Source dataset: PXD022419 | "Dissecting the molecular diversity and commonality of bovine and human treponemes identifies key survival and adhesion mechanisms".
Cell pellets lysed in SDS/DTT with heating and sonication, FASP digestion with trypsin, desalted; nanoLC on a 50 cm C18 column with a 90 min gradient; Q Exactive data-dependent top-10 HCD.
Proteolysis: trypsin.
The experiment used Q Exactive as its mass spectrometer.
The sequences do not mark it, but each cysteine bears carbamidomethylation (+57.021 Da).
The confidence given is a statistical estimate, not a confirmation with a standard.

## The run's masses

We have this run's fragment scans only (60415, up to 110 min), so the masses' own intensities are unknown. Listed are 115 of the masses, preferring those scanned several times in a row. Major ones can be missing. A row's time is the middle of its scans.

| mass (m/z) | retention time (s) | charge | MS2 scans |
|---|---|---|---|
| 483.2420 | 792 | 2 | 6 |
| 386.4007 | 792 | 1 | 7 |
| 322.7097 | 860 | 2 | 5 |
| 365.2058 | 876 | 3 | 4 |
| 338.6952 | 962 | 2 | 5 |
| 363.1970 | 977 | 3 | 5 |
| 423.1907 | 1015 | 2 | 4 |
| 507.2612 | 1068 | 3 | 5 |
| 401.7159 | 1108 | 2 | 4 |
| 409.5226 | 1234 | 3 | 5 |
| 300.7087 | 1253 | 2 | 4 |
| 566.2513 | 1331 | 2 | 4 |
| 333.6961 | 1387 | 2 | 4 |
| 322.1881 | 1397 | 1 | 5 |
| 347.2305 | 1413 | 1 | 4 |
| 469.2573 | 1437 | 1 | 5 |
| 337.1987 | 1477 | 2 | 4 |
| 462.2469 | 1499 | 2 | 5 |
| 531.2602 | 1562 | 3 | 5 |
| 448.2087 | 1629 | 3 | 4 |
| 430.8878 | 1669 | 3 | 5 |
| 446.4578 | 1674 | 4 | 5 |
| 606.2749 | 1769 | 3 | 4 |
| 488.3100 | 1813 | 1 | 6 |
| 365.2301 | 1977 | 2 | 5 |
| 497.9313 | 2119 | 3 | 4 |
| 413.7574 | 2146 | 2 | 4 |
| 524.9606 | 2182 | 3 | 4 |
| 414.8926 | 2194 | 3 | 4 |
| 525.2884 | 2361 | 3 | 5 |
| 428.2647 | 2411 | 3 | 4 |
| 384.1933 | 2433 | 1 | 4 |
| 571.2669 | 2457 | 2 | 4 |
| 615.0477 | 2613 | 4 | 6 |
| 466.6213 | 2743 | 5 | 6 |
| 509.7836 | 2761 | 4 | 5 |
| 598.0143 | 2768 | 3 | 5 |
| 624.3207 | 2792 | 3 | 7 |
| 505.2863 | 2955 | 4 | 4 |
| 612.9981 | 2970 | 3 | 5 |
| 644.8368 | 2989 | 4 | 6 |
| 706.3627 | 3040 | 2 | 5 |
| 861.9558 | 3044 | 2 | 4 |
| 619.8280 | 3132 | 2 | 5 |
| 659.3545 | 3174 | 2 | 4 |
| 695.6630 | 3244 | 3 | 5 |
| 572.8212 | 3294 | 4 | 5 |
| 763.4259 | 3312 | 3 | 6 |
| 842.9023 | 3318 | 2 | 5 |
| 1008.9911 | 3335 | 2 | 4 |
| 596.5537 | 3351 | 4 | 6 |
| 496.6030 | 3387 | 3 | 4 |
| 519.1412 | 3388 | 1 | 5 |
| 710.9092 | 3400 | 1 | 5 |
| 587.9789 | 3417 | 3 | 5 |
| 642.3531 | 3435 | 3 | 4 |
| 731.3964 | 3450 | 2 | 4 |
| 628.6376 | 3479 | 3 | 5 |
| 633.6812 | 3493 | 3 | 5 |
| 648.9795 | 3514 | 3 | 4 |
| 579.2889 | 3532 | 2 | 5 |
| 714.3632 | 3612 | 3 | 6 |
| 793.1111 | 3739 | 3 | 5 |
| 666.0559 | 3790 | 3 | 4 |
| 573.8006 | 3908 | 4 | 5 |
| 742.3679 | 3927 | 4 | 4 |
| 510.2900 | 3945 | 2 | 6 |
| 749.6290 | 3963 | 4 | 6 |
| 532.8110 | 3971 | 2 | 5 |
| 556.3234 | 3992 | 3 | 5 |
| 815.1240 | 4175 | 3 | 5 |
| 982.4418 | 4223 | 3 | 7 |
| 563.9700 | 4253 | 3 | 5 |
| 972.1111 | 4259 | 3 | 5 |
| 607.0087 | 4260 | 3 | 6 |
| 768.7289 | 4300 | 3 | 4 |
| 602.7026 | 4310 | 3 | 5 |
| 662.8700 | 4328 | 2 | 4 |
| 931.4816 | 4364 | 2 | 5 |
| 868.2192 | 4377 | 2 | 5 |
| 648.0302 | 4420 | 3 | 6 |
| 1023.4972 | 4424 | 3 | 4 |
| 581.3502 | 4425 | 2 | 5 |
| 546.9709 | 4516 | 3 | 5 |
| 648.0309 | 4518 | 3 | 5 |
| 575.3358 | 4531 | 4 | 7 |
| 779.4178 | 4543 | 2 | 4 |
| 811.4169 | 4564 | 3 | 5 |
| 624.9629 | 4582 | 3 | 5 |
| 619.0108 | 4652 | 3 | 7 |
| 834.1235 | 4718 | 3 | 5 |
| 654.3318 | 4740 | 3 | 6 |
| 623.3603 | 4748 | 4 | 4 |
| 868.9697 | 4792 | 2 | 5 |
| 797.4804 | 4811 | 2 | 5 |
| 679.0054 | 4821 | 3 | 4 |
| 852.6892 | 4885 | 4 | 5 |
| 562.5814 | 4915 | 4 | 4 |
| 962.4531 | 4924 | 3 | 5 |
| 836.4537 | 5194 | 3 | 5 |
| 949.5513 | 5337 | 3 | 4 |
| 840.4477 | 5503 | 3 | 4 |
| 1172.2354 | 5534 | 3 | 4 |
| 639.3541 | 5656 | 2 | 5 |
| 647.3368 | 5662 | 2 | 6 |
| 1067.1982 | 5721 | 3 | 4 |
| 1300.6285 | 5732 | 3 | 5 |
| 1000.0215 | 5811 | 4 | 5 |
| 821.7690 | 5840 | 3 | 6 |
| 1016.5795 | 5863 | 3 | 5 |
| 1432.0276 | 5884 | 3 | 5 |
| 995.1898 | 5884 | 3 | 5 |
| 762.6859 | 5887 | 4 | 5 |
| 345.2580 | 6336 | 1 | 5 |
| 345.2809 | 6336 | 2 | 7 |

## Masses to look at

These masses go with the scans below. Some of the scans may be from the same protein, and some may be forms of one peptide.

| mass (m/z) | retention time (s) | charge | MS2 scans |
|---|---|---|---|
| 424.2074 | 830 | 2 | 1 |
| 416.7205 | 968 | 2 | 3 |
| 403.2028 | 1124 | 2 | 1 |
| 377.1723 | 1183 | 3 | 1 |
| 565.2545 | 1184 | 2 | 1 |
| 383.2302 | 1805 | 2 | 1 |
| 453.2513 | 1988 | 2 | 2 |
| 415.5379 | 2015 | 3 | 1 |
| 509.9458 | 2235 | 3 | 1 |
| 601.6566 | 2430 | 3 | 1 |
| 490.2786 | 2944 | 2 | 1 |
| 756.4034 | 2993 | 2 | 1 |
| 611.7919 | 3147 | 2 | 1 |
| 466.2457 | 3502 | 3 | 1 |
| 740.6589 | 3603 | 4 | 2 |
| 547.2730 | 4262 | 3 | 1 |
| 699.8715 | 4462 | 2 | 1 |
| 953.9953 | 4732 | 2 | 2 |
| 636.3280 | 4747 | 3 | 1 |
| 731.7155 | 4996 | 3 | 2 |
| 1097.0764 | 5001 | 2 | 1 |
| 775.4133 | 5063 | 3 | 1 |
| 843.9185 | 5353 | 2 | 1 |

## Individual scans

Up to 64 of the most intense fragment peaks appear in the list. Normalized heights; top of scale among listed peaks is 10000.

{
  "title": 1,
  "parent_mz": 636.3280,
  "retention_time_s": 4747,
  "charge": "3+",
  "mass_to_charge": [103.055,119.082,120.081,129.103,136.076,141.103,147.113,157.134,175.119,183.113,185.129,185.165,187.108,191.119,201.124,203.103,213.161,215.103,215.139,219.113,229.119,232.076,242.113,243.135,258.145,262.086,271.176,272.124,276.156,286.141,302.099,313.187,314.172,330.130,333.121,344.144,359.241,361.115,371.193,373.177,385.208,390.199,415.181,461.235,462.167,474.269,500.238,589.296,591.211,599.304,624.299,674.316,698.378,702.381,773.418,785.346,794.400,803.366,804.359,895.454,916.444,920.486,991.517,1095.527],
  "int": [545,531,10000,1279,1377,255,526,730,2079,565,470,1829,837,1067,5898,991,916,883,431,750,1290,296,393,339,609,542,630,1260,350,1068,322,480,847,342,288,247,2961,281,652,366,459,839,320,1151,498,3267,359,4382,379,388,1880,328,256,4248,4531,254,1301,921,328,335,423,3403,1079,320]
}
Top hit: LVTCAEELAFALDDALR (prob. 99%)
Fragment assignments:
- 120.081: immonium F
- 157.134: int LA-CO
- 175.119: y1
- 183.113: int VT-H2O
- 185.129: int LA
- 185.165: a2
- 191.119: int AF-CO
- 201.124: int VT
- 213.161: b2
- 215.139: int EL-CO
- 219.113: int AF
- 232.076: int CA
- 243.135: int EL
- 262.086: int TC
- 271.176: y2-NH3
- 302.099: int DDA
- 314.172: int ELA
- 330.130: int AEE
- 333.121: int TCA
- 344.144: int LDD
- 359.241: y3
- 415.181: int ALDD
- 462.167: int TCAE
- 474.269: y4
- 589.296: y5
- 674.316: b6
- 702.381: y6
- 773.418: y7
- 785.346: b7-H2O
- 803.366: b7
- 916.444: b8
- 920.486: y8
- 991.517: y9
Probably mixed in: DLGVDVVIEATGIYANEK [z=3] - y1 147.113, b2 229.119, y2 276.156, b3 286.141, b4 385.208, y3 390.199, y4 461.235, b5 500.238, b6 599.304, y5 624.299, b7 698.378, y8 895.454

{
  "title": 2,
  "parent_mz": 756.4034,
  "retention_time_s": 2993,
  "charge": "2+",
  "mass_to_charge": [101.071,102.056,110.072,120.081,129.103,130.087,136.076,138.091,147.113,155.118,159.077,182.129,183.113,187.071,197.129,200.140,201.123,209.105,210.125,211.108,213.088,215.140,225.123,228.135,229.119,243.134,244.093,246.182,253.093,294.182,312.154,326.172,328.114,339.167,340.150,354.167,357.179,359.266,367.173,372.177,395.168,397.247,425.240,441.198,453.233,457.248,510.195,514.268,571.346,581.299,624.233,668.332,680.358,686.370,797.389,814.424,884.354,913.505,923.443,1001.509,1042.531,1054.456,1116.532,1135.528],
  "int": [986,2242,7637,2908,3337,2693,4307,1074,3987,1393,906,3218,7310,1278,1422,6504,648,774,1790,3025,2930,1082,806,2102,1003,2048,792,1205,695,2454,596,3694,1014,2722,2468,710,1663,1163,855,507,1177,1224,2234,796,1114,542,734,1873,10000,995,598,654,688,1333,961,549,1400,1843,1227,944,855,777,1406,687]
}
Top hit: QVELEVQDPDLVK (prob. 99%)
Fragment assignments:
- 101.071: a1
- 102.056: immonium E
- 129.103: y1-H2O
- 130.087: y1-NH3
- 147.113: y1
- 200.140: a2
- 201.123: int VE-CO
- 210.125: b2-H2O
- 211.108: b2-NH3
- 213.088: int DP
- 215.140: int EL-CO
- 225.123: int EL-H2O
- 228.135: b2
- 229.119: int VE
- 243.134: int EL
- 244.093: int QD
- 246.182: y2
- 326.172: int PDL
- 328.114: int DPD
- 339.167: b3-H2O
- 340.150: b3-NH3
- 354.167: int ELE-H2O
- 357.179: b3
- 359.266: y3
- 372.177: int ELE
- 425.240: int PDLV
- 441.198: int DPDL
- 453.233: b4-NH3
- 457.248: y8++
- 571.346: y5
- 581.299: b5-H2O
- 680.358: b6-H2O
- 686.370: y6
- 814.424: y7
- 913.505: y8
- 923.443: b8-H2O
- 1042.531: y9
- 1135.528: b10-H2O
Probably mixed in: DAAHDGGPYIGYFK [z=2] - b2 187.071, y2 294.182, b4 395.168, b5 510.195, y4 514.268, b9 884.354, y9 1001.509, b11 1054.456, y10 1116.532

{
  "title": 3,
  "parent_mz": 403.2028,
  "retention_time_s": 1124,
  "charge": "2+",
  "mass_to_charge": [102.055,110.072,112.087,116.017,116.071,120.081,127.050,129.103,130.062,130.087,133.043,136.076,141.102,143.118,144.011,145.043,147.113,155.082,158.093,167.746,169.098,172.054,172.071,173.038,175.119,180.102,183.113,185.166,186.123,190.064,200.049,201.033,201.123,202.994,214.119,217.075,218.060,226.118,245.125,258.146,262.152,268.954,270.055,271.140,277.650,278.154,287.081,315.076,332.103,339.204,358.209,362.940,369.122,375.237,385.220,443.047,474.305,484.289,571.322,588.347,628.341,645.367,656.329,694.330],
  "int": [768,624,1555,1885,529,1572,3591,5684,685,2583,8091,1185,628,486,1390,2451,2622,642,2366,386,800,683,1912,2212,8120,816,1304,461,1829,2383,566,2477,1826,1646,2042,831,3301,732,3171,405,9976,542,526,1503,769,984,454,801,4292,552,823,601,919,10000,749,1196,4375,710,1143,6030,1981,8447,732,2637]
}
Top hit: CGNVISR (prob. 99%)
Fragment assignments:
- 112.087: immonium R-NH3
- 133.043: a1
- 158.093: y1-NH3
- 172.071: int GN
- 175.119: y1
- 183.113: int IS-H2O
- 186.123: int NV-CO
- 190.064: a2
- 200.049: b2-H2O
- 201.123: int IS
- 214.119: int NV
- 218.060: b2
- 245.125: y2-NH3
- 262.152: y2
- 271.140: int GNV
- 315.076: b3-NH3
- 332.103: b3
- 358.209: y3-NH3
- 375.237: y3
- 474.305: y4
- 571.322: y5-NH3
- 588.347: y5
- 628.341: y6-NH3
- 645.367: y6

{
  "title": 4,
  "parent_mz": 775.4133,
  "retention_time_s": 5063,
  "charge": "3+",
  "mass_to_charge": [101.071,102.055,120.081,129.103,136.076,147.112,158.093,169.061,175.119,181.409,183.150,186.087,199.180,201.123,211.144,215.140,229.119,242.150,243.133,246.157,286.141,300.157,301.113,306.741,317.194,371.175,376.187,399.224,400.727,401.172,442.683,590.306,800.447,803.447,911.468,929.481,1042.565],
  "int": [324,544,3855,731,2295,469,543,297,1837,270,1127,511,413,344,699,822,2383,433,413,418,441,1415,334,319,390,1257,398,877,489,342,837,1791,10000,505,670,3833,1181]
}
Top hit: LDAVLQGDLDEIIEPLCIAAR (prob. 99%)
Fragment assignments:
- 101.071: immonium Q
- 102.055: immonium E
- 158.093: y1-NH3
- 175.119: y1
- 183.150: int PL-CO
- 186.087: int QG
- 201.123: a2
- 211.144: int PL
- 215.140: int EI-CO
- 229.119: b2
- 242.150: int LQ
- 243.133: int EI
- 246.157: y2
- 286.141: int DAV
- 300.157: b3
- 301.113: int QGD
- 317.194: y3
- 371.175: int PLC
- 399.224: b4
- 400.727: y7++
- 590.306: y5
- 800.447: y7
- 911.468: y8-H2O
- 929.481: y8
- 1042.565: y9

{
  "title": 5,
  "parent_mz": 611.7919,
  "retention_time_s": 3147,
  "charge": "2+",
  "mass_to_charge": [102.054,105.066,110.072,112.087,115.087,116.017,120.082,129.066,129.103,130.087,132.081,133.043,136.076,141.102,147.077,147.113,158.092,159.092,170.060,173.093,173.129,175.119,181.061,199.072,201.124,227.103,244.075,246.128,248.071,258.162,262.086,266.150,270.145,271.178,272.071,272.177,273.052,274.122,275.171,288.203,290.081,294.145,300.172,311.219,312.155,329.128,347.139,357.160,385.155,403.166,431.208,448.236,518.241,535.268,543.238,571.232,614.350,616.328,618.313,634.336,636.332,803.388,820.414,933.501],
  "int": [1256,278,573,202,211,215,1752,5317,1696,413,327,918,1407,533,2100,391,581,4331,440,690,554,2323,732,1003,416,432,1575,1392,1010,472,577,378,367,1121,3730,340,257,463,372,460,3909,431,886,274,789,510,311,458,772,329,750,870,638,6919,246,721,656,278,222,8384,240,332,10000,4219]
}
Top hit: ECLWVSCIR (prob. 99%)
Fragment assignments:
- 102.054: a1
- 112.087: immonium R-NH3
- 133.043: immonium C(cam)
- 158.092: y1-NH3
- 159.092: immonium W
- 175.119: y1
- 246.128: int CL-CO
- 248.071: int SC
- 262.086: a2
- 271.178: y2-NH3
- 272.071: b2-H2O
- 272.177: int LW-CO
- 274.122: int CL
- 288.203: y2
- 290.081: b2
- 300.172: int LW
- 329.128: int VSC-H2O
- 347.139: int VSC
- 385.155: b3-H2O
- 403.166: b3
- 431.208: y3-NH3
- 448.236: y3
- 518.241: y4-NH3
- 535.268: y4
- 571.232: b4-H2O
- 616.328: y5-H2O
- 634.336: y5
- 803.388: y6-NH3
- 820.414: y6
- 933.501: y7

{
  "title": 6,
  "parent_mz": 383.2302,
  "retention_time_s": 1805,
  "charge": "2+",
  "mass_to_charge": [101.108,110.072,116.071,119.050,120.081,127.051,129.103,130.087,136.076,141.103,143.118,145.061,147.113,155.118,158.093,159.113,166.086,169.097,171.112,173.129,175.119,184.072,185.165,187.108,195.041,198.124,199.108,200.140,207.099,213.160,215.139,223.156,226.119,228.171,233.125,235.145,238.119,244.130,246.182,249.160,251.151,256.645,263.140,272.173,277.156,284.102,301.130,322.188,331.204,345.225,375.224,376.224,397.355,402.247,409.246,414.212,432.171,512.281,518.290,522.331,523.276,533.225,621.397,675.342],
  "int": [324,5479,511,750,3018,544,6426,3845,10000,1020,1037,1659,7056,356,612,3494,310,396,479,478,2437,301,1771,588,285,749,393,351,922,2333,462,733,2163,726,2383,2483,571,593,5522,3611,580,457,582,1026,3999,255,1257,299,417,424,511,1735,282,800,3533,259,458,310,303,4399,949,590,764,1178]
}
Top hit: GSVLYVK (prob. 99%)
Fragment assignments:
- 101.108: immonium K
- 127.051: b2-H2O
- 129.103: y1-H2O
- 130.087: y1-NH3
- 136.076: immonium Y
- 145.061: b2
- 147.113: y1
- 226.119: b3-H2O
- 228.171: y2-H2O
- 244.130: b3
- 246.182: y2
- 376.224: int VLY
- 409.246: y3
- 522.331: y4
- 621.397: y5

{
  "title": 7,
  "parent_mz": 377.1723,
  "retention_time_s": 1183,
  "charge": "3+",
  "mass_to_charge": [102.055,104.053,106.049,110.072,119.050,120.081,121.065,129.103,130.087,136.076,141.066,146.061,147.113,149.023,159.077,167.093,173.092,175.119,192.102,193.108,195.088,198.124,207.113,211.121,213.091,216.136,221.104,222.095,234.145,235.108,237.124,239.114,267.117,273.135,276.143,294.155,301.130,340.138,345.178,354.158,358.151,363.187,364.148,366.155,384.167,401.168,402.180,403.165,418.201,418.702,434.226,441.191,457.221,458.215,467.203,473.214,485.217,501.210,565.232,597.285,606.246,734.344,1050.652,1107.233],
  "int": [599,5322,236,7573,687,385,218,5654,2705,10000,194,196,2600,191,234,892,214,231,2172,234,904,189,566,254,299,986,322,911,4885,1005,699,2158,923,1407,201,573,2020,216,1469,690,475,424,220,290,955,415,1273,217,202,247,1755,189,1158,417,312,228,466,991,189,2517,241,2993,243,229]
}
Top hit: MYTHYAESK (prob. 99%)
Fragment assignments:
- 102.055: immonium E
- 104.053: immonium M
- 110.072: immonium H
- 129.103: y1-H2O
- 130.087: y1-NH3
- 136.076: immonium Y
- 147.113: y1
- 173.092: y3-H2O++
- 207.113: int YA-CO
- 211.121: int TH-CO
- 216.136: y2-H2O
- 221.104: int TH-H2O
- 234.145: y2
- 235.108: int YA
- 239.114: int TH
- 267.117: b4++
- 273.135: int HY-CO
- 301.130: int HY
- 345.178: y3-H2O
- 363.187: y3
- 364.148: int YAE
- 384.167: b6++
- 402.180: int YTH
- 418.201: y7++
- 434.226: y4
- 473.214: int THYA
- 501.210: int HYAE
- 597.285: y5
- 734.344: y6

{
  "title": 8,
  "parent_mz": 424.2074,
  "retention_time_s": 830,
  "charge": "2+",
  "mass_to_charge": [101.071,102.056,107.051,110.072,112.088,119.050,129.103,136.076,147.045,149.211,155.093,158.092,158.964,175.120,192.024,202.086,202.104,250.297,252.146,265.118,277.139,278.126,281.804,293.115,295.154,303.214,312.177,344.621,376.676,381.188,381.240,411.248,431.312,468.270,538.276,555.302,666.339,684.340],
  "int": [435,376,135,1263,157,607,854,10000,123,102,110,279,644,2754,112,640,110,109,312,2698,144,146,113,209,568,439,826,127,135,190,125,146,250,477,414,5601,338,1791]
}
Top hit: YESGVHR (prob. 99%)
Fragment assignments:
- 102.056: immonium E
- 110.072: immonium H
- 112.088: immonium R-NH3
- 136.076: immonium Y
- 158.092: y1-NH3
- 175.120: y1
- 265.118: a2
- 293.115: b2
- 295.154: y2-NH3
- 312.177: y2
- 381.188: int SGVH
- 411.248: y3
- 468.270: y4
- 538.276: y5-NH3
- 555.302: y5
- 666.339: y6-H2O
- 684.340: y6

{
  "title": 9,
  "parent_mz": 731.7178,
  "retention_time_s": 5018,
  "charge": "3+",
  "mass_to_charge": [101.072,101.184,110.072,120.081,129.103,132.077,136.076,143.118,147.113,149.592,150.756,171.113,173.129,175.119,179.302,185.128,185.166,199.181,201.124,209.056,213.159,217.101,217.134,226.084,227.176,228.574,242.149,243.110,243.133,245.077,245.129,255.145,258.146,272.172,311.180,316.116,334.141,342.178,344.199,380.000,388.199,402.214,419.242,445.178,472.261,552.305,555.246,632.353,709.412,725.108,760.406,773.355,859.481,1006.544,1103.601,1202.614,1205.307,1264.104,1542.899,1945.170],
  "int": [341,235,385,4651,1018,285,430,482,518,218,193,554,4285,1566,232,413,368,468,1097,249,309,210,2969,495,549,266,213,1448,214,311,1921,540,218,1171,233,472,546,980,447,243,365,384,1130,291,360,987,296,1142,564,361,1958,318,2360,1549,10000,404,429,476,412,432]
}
Top hit: SISGLEDAFAVPFVQNVFPR (prob. 99%)
Fragment assignments:
- 101.072: immonium Q
- 120.081: immonium F
- 143.118: int GL-CO
- 171.113: int GL
- 173.129: a2
- 175.119: y1
- 201.124: b2
- 217.134: int PF-CO
- 243.110: int QN
- 243.133: int LE
- 245.077: int ED
- 245.129: int PF
- 255.145: y2-NH3
- 258.146: int ISG
- 272.172: y2
- 316.116: int EDA
- 334.141: int DAF
- 342.178: int VQN
- 344.199: int VPF
- 402.214: y3-NH3
- 419.242: y3
- 552.305: y9++
- 632.353: y5
- 760.406: y6
- 859.481: y7
- 1006.544: y8
- 1103.601: y9

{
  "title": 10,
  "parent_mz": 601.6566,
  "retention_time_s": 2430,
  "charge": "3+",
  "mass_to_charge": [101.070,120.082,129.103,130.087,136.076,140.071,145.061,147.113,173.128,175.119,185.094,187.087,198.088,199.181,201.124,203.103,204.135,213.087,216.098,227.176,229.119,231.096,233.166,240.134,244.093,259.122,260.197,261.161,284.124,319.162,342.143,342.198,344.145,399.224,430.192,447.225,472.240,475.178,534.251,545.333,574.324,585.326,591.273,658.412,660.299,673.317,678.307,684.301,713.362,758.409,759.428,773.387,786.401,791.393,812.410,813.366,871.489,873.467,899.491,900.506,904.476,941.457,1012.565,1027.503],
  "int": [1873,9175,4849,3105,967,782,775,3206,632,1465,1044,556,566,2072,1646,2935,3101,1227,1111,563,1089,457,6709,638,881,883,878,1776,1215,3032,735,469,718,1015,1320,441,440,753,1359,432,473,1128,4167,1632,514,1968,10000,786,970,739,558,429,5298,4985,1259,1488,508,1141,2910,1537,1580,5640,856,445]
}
Top hit: VSQKDDLIIISGSQDGK (prob. 99%)
Fragment assignments:
- 101.070: immonium Q
- 129.103: y1-H2O
- 130.087: y1-NH3
- 145.061: int SG
- 147.113: y1
- 173.128: int IS-CO
- 198.088: int SQ-H2O
- 199.181: int LI-CO
- 201.124: int IS
- 204.135: y2
- 216.098: int SQ
- 227.176: int LI
- 229.119: int DL
- 244.093: int QD
- 319.162: y3
- 344.145: int DDL
- 430.192: y4-NH3
- 447.225: y4
- 472.240: int KDDL
- 534.251: y5
- 591.273: y6
- 660.299: y7-H2O
- 673.317: b6
- 678.307: y7
- 758.409: a7
- 773.387: y8-H2O
- 786.401: b7
- 791.393: y8
- 871.489: a8
- 899.491: b8
- 904.476: y9
- 1012.565: b9

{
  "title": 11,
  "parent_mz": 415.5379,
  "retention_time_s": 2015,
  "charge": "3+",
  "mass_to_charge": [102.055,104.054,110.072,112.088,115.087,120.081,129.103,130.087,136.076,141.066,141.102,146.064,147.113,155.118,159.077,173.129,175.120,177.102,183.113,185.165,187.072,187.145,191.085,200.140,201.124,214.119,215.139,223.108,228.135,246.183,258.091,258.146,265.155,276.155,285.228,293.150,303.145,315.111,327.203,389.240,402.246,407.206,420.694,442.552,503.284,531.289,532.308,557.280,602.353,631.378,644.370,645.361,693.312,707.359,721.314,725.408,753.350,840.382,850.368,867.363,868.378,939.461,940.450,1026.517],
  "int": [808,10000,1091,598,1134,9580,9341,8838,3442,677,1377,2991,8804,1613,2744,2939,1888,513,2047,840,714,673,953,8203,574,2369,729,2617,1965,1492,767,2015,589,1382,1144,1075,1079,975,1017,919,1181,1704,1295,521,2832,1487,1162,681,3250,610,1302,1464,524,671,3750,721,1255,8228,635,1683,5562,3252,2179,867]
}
Top hit: MSYRPCGFVK (prob. 98%)
Fragment assignments:
- 104.054: immonium M
- 112.088: immonium R-NH3
- 120.081: immonium F
- 129.103: y1-H2O
- 130.087: y1-NH3
- 136.076: immonium Y
- 147.113: y1
- 191.085: a2
- 246.183: y2
- 315.111: int PCG
- 407.206: int SYR
- 557.280: y9++
- 707.359: y6
- 1026.517: y8

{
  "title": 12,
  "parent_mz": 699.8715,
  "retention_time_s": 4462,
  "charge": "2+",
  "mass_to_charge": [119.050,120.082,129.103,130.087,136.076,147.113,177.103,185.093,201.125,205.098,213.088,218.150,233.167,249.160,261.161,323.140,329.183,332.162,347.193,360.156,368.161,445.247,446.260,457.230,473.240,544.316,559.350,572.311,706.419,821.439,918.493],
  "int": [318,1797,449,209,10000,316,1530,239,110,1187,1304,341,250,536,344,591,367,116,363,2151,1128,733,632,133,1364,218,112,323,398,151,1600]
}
Top hit: GFYIPDFLVEAK (prob. 99%)
Fragment assignments:
- 120.082: immonium F
- 129.103: y1-H2O
- 130.087: y1-NH3
- 136.076: immonium Y
- 147.113: y1
- 177.103: a2
- 185.093: int PD-CO
- 201.125: y2-NH3
- 205.098: b2
- 213.088: int PD
- 218.150: y2
- 233.167: int FL-CO
- 261.161: int FL
- 329.183: y3-H2O
- 347.193: y3
- 360.156: int PDF
- 368.161: b3
- 446.260: y4
- 473.240: int IPDF
- 559.350: y5
- 572.311: int PDFLV
- 706.419: y6
- 821.439: y7
- 918.493: y8

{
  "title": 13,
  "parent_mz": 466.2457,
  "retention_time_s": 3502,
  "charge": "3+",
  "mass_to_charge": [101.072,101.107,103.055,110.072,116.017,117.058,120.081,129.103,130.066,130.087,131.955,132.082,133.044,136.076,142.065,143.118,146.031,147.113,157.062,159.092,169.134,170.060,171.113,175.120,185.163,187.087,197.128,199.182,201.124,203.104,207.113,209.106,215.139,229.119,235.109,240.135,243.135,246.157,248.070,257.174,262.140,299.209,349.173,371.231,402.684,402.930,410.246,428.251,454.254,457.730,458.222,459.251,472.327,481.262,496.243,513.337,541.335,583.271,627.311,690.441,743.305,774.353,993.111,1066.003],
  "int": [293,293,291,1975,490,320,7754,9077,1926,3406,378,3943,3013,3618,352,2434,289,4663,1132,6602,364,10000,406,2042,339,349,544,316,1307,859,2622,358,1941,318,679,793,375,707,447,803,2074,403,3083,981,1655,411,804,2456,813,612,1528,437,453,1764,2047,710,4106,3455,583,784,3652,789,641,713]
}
Top hit: GLKEILCSFSDK (prob. 99%)
Fragment assignments:
- 101.107: immonium K
- 120.081: immonium F
- 129.103: y1-H2O
- 130.087: y1-NH3
- 133.044: immonium C(cam)
- 143.118: a2
- 147.113: y1
- 171.113: b2
- 262.140: y2
- 299.209: b3
- 349.173: y3
- 371.231: int LKE
- 428.251: b4
- 496.243: y4
- 513.337: a5
- 541.335: b5
- 583.271: y5
- 743.305: y6

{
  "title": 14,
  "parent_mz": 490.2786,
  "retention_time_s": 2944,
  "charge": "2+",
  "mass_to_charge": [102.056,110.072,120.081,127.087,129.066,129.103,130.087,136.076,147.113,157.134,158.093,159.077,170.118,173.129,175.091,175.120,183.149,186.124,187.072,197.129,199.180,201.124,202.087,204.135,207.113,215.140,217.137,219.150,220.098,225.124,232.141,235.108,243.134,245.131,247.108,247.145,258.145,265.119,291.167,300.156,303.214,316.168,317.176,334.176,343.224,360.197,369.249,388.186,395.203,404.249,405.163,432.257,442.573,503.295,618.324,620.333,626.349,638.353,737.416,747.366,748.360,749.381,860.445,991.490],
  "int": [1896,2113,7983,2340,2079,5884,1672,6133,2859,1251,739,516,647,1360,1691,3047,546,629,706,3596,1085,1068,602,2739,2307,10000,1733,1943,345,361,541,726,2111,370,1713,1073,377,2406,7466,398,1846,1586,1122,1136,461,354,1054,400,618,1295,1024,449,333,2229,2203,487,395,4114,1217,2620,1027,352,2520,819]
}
Top hit: EIVFSISGK (prob. 99%)
Fragment assignments:
- 102.056: a1
- 120.081: immonium F
- 129.103: y1-H2O
- 130.087: y1-NH3
- 147.113: y1
- 186.124: y2-H2O
- 204.135: y2
- 215.140: a2
- 225.124: b2-H2O
- 243.134: b2
- 258.145: int ISG
- 291.167: y3
- 316.168: int VFS-H2O
- 334.176: int VFS
- 404.249: y4
- 638.353: y6
- 737.416: y7
Probably mixed in: EYLAMLEDAEKR [z=3] - y1 175.120, y2 303.214, y3 432.257, y4 503.295, y5 618.324, y6 747.366, y7 860.445, y8 991.490

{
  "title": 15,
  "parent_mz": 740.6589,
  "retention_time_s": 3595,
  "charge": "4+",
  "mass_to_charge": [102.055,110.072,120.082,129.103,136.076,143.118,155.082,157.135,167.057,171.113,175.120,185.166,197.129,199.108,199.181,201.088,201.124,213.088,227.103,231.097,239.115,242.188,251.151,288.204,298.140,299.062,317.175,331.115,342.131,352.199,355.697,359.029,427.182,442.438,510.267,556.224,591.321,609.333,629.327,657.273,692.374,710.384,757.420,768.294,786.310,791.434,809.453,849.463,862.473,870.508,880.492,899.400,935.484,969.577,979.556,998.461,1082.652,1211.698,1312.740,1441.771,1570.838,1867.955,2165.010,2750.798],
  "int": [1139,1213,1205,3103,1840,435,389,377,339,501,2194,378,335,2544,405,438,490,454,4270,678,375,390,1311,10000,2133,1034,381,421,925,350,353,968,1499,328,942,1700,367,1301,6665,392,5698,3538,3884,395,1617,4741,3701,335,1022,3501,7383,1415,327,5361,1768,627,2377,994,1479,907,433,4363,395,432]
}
Top hit: IHTSAVTVAVLPEAEETEIVIKPEDLR (prob. 99%)
Fragment assignments:
- 102.055: immonium E
- 110.072: immonium H
- 143.118: int AV-CO
- 171.113: int AV
- 175.120: y1
- 199.108: int PE-CO
- 201.088: int EA
- 201.124: int VT
- 213.088: int ET-H2O
- 227.103: int PE
- 231.097: int ET
- 239.115: int HT
- 242.188: int IK
- 251.151: b2
- 288.204: y2
- 298.140: int PEA
- 342.131: int PED
- 352.199: b3
- 355.697: b7++
- 427.182: int PEAE
- 510.267: b5
- 556.224: int PEAEE
- 591.321: b6-H2O
- 609.333: b6
- 629.327: y5
- 657.273: int PEAEET
- 692.374: b7-H2O
- 710.384: b7
- 757.420: y6
- 791.434: b8-H2O
- 809.453: b8
- 862.473: b9-H2O
- 870.508: y7
- 880.492: b9
- 969.577: y8
- 979.556: b10
- 1082.652: y9
- 1211.698: y10
- 1312.740: y11
- 1441.771: y12
- 1570.838: y13
- 1867.955: y16

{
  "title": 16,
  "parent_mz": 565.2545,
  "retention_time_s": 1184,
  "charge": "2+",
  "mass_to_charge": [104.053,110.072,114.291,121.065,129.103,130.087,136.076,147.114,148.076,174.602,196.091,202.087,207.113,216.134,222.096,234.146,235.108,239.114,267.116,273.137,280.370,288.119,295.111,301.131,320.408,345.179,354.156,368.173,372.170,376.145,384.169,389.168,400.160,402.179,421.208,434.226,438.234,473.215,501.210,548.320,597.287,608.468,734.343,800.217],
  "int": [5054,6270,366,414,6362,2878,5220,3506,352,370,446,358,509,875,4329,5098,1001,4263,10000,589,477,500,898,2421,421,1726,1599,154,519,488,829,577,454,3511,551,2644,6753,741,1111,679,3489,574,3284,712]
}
The same neutral mass as scan 7, in a different charge state and at about the same time. Shared peaks include scan 7's b4++, b6++, y1, y2, y4, y5 and y6.
Top hit: MYTHYAESK (prob. 99%)
Fragment assignments:
- 104.053: immonium M
- 110.072: immonium H
- 129.103: y1-H2O
- 130.087: y1-NH3
- 136.076: immonium Y
- 147.114: y1
- 207.113: int YA-CO
- 216.134: y2-H2O
- 234.146: y2
- 235.108: int YA
- 239.114: int TH
- 267.116: b4++
- 273.137: int HY-CO
- 288.119: int AES
- 295.111: b2
- 301.131: int HY
- 345.179: y3-H2O
- 372.170: int HYA
- 384.169: b6++
- 402.179: int YTH
- 434.226: y4
- 473.215: int THYA
- 501.210: int HYAE
- 597.287: y5
- 734.343: y6

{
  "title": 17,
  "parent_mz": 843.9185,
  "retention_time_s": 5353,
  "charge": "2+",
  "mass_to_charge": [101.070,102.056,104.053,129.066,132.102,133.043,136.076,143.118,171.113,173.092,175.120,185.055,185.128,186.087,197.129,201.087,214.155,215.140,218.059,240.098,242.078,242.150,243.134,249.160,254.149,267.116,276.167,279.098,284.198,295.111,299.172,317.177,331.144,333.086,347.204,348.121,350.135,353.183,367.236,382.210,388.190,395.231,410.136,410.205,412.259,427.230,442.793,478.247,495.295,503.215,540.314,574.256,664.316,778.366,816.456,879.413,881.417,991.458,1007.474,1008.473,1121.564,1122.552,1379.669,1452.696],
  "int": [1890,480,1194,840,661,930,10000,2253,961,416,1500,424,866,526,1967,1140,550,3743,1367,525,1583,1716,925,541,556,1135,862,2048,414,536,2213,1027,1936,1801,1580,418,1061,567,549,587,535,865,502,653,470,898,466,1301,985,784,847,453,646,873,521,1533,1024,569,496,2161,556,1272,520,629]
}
Top hit: AGIQGILYMYDCGLL (prob. 90%)
Fragment assignments:
- 101.070: a2
- 104.053: immonium M
- 129.066: b2
- 132.102: y1
- 133.043: immonium C(cam)
- 136.076: immonium Y
- 214.155: a3
- 242.150: b3
- 284.198: y3-H2O
- 299.172: int GIQ
- 331.144: int CGL
- 333.086: int DCG
- 353.183: b4-NH3
- 410.136: int MYD
- 410.205: b5-NH3
- 412.259: int IQGI
- 427.230: b5
- 540.314: b6
- 816.456: b8
Probably mixed in: ELYDALASTIAEQLQTNWMATR [z=3] - y1 175.120, b2 243.134, y2 276.167, y3 347.204, y4 478.247, y6 778.366, y7 879.413, y8 1007.474

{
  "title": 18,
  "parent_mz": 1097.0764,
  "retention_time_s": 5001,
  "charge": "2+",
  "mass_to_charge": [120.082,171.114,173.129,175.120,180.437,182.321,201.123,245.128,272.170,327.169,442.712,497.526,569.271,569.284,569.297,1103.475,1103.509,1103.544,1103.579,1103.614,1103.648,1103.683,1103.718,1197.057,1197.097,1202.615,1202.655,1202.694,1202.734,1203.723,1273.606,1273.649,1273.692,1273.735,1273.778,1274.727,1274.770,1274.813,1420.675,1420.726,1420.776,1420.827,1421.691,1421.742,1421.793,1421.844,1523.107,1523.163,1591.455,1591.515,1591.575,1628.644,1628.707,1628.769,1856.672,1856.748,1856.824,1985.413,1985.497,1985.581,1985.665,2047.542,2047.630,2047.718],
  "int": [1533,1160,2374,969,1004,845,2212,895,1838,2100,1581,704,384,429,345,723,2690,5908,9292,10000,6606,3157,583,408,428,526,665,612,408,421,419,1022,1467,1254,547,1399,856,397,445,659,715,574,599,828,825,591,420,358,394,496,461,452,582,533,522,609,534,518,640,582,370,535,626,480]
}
Same neutral mass as scan 9, in a different charge state and at about the same time. The peaks in common include that scan's b2, y1, y2 and y9.
Top hit: SISGLEDAFAVPFVQNVFPR (prob. 90%)
Fragment assignments:
- 120.082: immonium F
- 173.129: a2
- 175.120: y1
- 201.123: b2
- 272.170: y2
- 327.169: b4-H2O
- 569.297: b6-H2O
- 1103.614: y9
- 1202.655: y10
- 1273.692: y11
- 1420.776: y12

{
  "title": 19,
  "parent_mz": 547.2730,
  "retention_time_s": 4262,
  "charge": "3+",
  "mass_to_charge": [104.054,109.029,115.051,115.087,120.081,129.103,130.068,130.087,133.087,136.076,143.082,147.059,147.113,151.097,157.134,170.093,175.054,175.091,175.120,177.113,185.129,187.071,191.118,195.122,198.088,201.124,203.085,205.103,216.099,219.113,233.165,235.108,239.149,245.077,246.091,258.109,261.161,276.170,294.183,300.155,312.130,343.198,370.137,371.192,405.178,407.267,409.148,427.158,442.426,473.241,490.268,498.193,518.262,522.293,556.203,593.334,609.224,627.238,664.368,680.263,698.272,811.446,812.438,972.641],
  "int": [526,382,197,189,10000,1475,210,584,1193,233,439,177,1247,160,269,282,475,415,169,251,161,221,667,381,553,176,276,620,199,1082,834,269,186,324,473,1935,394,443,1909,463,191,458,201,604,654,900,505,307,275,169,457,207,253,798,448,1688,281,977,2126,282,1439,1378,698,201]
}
Top hit: GGTGGDEAALFAADLFK (prob. 99%)
Fragment assignments:
- 115.051: b2
- 115.087: int AA-CO
- 120.081: immonium F
- 129.103: y1-H2O
- 130.087: y1-NH3
- 143.082: int AA
- 147.113: y1
- 157.134: int AL-CO
- 185.129: int AL
- 187.071: int AD
- 191.118: int FA-CO
- 198.088: b3-H2O
- 216.099: b3
- 219.113: int FA
- 233.165: int LF-CO
- 245.077: int DE
- 258.109: int AAD
- 261.161: int LF
- 276.170: y2-H2O
- 294.183: y2
- 300.155: int ADL
- 312.130: b5-H2O
- 371.192: int AADL
- 405.178: int FAAD
- 407.267: y3
- 427.158: b6-H2O
- 522.293: y4
- 556.203: b7-H2O
- 593.334: y5
- 627.238: b8-H2O
- 664.368: y6
- 698.272: b9-H2O

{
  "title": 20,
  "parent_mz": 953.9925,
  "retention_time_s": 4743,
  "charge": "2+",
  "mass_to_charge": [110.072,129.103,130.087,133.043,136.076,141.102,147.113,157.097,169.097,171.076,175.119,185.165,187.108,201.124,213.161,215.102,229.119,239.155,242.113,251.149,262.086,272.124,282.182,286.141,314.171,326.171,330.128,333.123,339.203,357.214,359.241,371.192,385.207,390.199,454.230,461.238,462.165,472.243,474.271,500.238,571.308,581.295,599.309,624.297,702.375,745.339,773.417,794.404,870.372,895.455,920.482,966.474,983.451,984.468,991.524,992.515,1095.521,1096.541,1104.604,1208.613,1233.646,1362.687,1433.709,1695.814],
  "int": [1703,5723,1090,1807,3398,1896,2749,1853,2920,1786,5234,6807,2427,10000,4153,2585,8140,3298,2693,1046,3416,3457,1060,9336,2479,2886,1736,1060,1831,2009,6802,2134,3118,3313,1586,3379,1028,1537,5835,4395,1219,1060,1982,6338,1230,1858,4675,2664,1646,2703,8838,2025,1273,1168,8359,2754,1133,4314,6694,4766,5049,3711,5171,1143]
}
Same neutral mass as scan 1, in a different charge state and at about the same time. Shared peaks include that scan's b2, y1, y3, y4, y6, y7, y8 and y9.
Top hit: LVTCAEELAFALDDALR (prob. 90%)
Fragment assignments:
- 133.043: immonium C(cam)
- 175.119: y1
- 185.165: a2
- 213.161: b2
- 314.171: int ELA
- 330.128: int AEE
- 333.123: int TCA
- 359.241: y3
- 462.165: int TCAE
- 474.271: y4
- 702.375: y6
- 773.417: y7
- 920.482: y8
- 991.524: y9
- 1104.604: y10
- 1233.646: y11
- 1362.687: y12
- 1433.709: b13
Probably mixed in: DLGVDVVIEATGIYANEK [z=2] - y1 147.113, b2 229.119, b3 286.141, b4 385.207, y3 390.199, y4 461.238, b5 500.238, b6 599.309, y5 624.297, y7 794.404, y8 895.455, y11 1208.613

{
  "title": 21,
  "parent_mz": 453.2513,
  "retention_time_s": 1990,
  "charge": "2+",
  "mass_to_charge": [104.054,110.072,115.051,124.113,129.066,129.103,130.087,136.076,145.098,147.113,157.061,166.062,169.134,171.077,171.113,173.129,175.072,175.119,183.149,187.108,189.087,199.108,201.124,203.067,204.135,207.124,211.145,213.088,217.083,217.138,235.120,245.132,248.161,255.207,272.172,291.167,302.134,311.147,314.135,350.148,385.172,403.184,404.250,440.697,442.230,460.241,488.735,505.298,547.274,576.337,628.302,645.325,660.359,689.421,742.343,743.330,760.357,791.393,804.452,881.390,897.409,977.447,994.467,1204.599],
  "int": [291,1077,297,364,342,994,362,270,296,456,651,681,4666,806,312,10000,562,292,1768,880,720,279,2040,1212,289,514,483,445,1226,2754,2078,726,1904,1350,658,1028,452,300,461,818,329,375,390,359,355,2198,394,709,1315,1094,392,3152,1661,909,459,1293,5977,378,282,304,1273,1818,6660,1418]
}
Top hit: TDLATLSGK (prob. 90%)
Fragment assignments:
- 129.103: y1-H2O
- 130.087: y1-NH3
- 147.113: y1
- 187.108: y2-NH3
- 189.087: a2
- 204.135: y2
- 217.083: b2
- 291.167: y3
- 404.250: y4
- 505.298: y5
- 576.337: y6
- 689.421: y7
- 804.452: y8
Probably mixed in: LMISPDTK [z=2] - b2 245.132, y2 248.161, y4 460.241, y5 547.274, y6 660.359, y7 791.393

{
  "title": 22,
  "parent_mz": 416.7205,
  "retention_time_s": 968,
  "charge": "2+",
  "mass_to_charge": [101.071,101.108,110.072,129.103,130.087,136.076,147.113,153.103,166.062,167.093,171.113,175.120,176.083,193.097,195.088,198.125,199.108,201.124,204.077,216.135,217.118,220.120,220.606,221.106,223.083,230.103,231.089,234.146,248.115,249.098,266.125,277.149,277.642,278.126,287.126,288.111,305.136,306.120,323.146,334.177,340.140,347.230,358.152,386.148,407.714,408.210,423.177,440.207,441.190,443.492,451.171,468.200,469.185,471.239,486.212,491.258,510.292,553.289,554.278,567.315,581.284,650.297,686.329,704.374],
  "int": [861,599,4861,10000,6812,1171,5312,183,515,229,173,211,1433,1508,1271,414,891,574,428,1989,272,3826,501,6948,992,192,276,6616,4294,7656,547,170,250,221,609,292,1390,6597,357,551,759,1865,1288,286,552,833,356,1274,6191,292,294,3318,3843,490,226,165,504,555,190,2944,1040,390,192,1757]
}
Top hit: QHGYLSK (prob. 99%)
Fragment assignments:
- 101.071: a1
- 101.108: immonium K
- 110.072: immonium H
- 129.103: y1-H2O
- 130.087: y1-NH3
- 136.076: immonium Y
- 147.113: y1
- 167.093: int HG-CO
- 195.088: int HG
- 201.124: int LS
- 216.135: y2-H2O
- 217.118: y2-NH3
- 234.146: y2
- 248.115: b2-H2O
- 249.098: b2-NH3
- 266.125: b2
- 305.136: b3-H2O
- 306.120: b3-NH3
- 323.146: b3
- 334.177: int GYL
- 347.230: y3
- 358.152: int HGY
- 407.714: precursor-H2O++
- 408.210: precursor-NH3++
- 468.200: b4-H2O
- 469.185: b4-NH3
- 471.239: int HGYL
- 486.212: b4
- 510.292: y4
- 567.315: y5
- 581.284: b5-H2O
- 686.329: b6
- 704.374: y6

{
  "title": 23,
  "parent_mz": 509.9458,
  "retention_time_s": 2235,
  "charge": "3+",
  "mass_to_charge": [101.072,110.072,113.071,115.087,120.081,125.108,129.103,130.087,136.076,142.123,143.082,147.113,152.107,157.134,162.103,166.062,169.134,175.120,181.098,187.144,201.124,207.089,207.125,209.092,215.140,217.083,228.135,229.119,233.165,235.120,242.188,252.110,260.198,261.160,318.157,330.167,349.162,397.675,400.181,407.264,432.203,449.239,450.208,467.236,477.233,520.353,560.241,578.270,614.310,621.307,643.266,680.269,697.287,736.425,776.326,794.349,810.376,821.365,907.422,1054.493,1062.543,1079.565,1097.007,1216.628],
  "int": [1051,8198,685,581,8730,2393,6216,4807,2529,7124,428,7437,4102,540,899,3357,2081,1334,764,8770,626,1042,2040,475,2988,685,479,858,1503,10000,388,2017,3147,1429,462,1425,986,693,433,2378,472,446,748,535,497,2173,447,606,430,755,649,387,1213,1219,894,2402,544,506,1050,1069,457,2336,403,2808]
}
Top hit: LTPHNTQTDIFIK (prob. 99%)
Fragment assignments:
- 101.072: immonium Q
- 110.072: immonium H
- 120.081: immonium F
- 129.103: y1-H2O
- 130.087: y1-NH3
- 147.113: y1
- 187.144: a2
- 201.124: int DI-CO
- 207.125: int PH-CO
- 215.140: b2
- 217.083: int TD
- 229.119: int DI
- 233.165: int IF-CO
- 235.120: int PH
- 242.188: y2-H2O
- 252.110: int HN
- 260.198: y2
- 261.160: int IF
- 330.167: int TDI
- 349.162: int PHN
- 407.264: y3
- 450.208: int TPHN
- 477.233: int TDIF
- 520.353: y4
- 578.270: int PHNTQ
- 736.425: y6
- 1062.543: y9-NH3
- 1079.565: y9
- 1216.628: y10

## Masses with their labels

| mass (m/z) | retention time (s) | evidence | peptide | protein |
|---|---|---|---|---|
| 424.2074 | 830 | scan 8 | YESGVHR | prfA |
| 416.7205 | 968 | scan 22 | QHGYLSK | prfA |
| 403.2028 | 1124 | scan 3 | CGNVISR | ATP-grasp domain protein (A0A0B7GXG9) |
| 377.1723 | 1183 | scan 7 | MYTHYAESK | prfA |
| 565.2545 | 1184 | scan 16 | MYTHYAESK | prfA |
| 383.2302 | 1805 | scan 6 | GSVLYVK | DUF2156 domain-containing protein (A0A0B7GVK1) |
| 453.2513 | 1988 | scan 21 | TDLATLSGK | DUF2156 domain-containing protein (A0A0B7GVK1) |
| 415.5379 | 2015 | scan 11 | MSYRPCGFVK | DUF2156 domain-containing protein (A0A0B7GVK1) |
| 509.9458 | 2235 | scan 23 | LTPHNTQTDIFIK | ATP-grasp domain protein (A0A0B7GXG9) |
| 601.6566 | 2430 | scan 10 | VSQKDDLIIISGSQDGK | DUF2156 domain-containing protein (A0A0B7GVK1) |
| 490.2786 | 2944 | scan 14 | EIVFSISGK | prfA |
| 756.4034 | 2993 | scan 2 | QVELEVQDPDLVK | prfA |
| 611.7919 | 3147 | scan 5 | ECLWVSCIR | ATP-grasp domain protein (A0A0B7GXG9) |
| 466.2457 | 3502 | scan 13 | GLKEILCSFSDK | ATP-grasp domain protein (A0A0B7GXG9) |
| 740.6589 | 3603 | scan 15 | IHTSAVTVAVLPEAEETEIVIKPEDLR | prfA |
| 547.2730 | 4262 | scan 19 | GGTGGDEAALFAADLFK | prfA |
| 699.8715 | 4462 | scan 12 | GFYIPDFLVEAK | ATP-grasp domain protein (A0A0B7GXG9) |
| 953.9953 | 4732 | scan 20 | LVTCAEELAFALDDALR | ATP-grasp domain protein (A0A0B7GXG9) |
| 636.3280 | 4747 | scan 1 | LVTCAEELAFALDDALR | ATP-grasp domain protein (A0A0B7GXG9) |
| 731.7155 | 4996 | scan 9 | SISGLEDAFAVPFVQNVFPR | ATP-grasp domain protein (A0A0B7GXG9) |
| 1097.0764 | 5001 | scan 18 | SISGLEDAFAVPFVQNVFPR | ATP-grasp domain protein (A0A0B7GXG9) |
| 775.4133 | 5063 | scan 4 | LDAVLQGDLDEIIEPLCIAAR | prfA |
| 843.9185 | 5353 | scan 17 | AGIQGILYMYDCGLL | ATP-grasp domain protein (A0A0B7GXG9) |

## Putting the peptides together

- Scans 1, 3, 5, 9, 12, 13, 17, 18, 20 and 23: 8 peptides of ATP-grasp domain protein (TPHV1_70076, A0A0B7GXG9, Treponema phagedenis). These scans cover residues 165-181, 350-369, 386-392, 414-426, 467-478, 501-512 and 520-543 of its 543 residues.
- Scans 2, 4, 7, 8, 14, 15, 16, 19 and 22: 8 peptides of Peptide chain release factor 1 (prfA, A0A0B7H235, Treponema phagedenis). These scans cover residues 15-27, 38-44, 117-142, 161-169, 177-183, 196-222 and 328-348 of its 357 residues.
- Scans 6, 10, 11 and 21: 4 peptides of DUF2156 domain-containing protein (FUT82_09750, A0A0B7GVK1, Treponema phagedenis). These scans cover residues 51-67, 128-136, 204-210 and 277-286 of its 293 residues.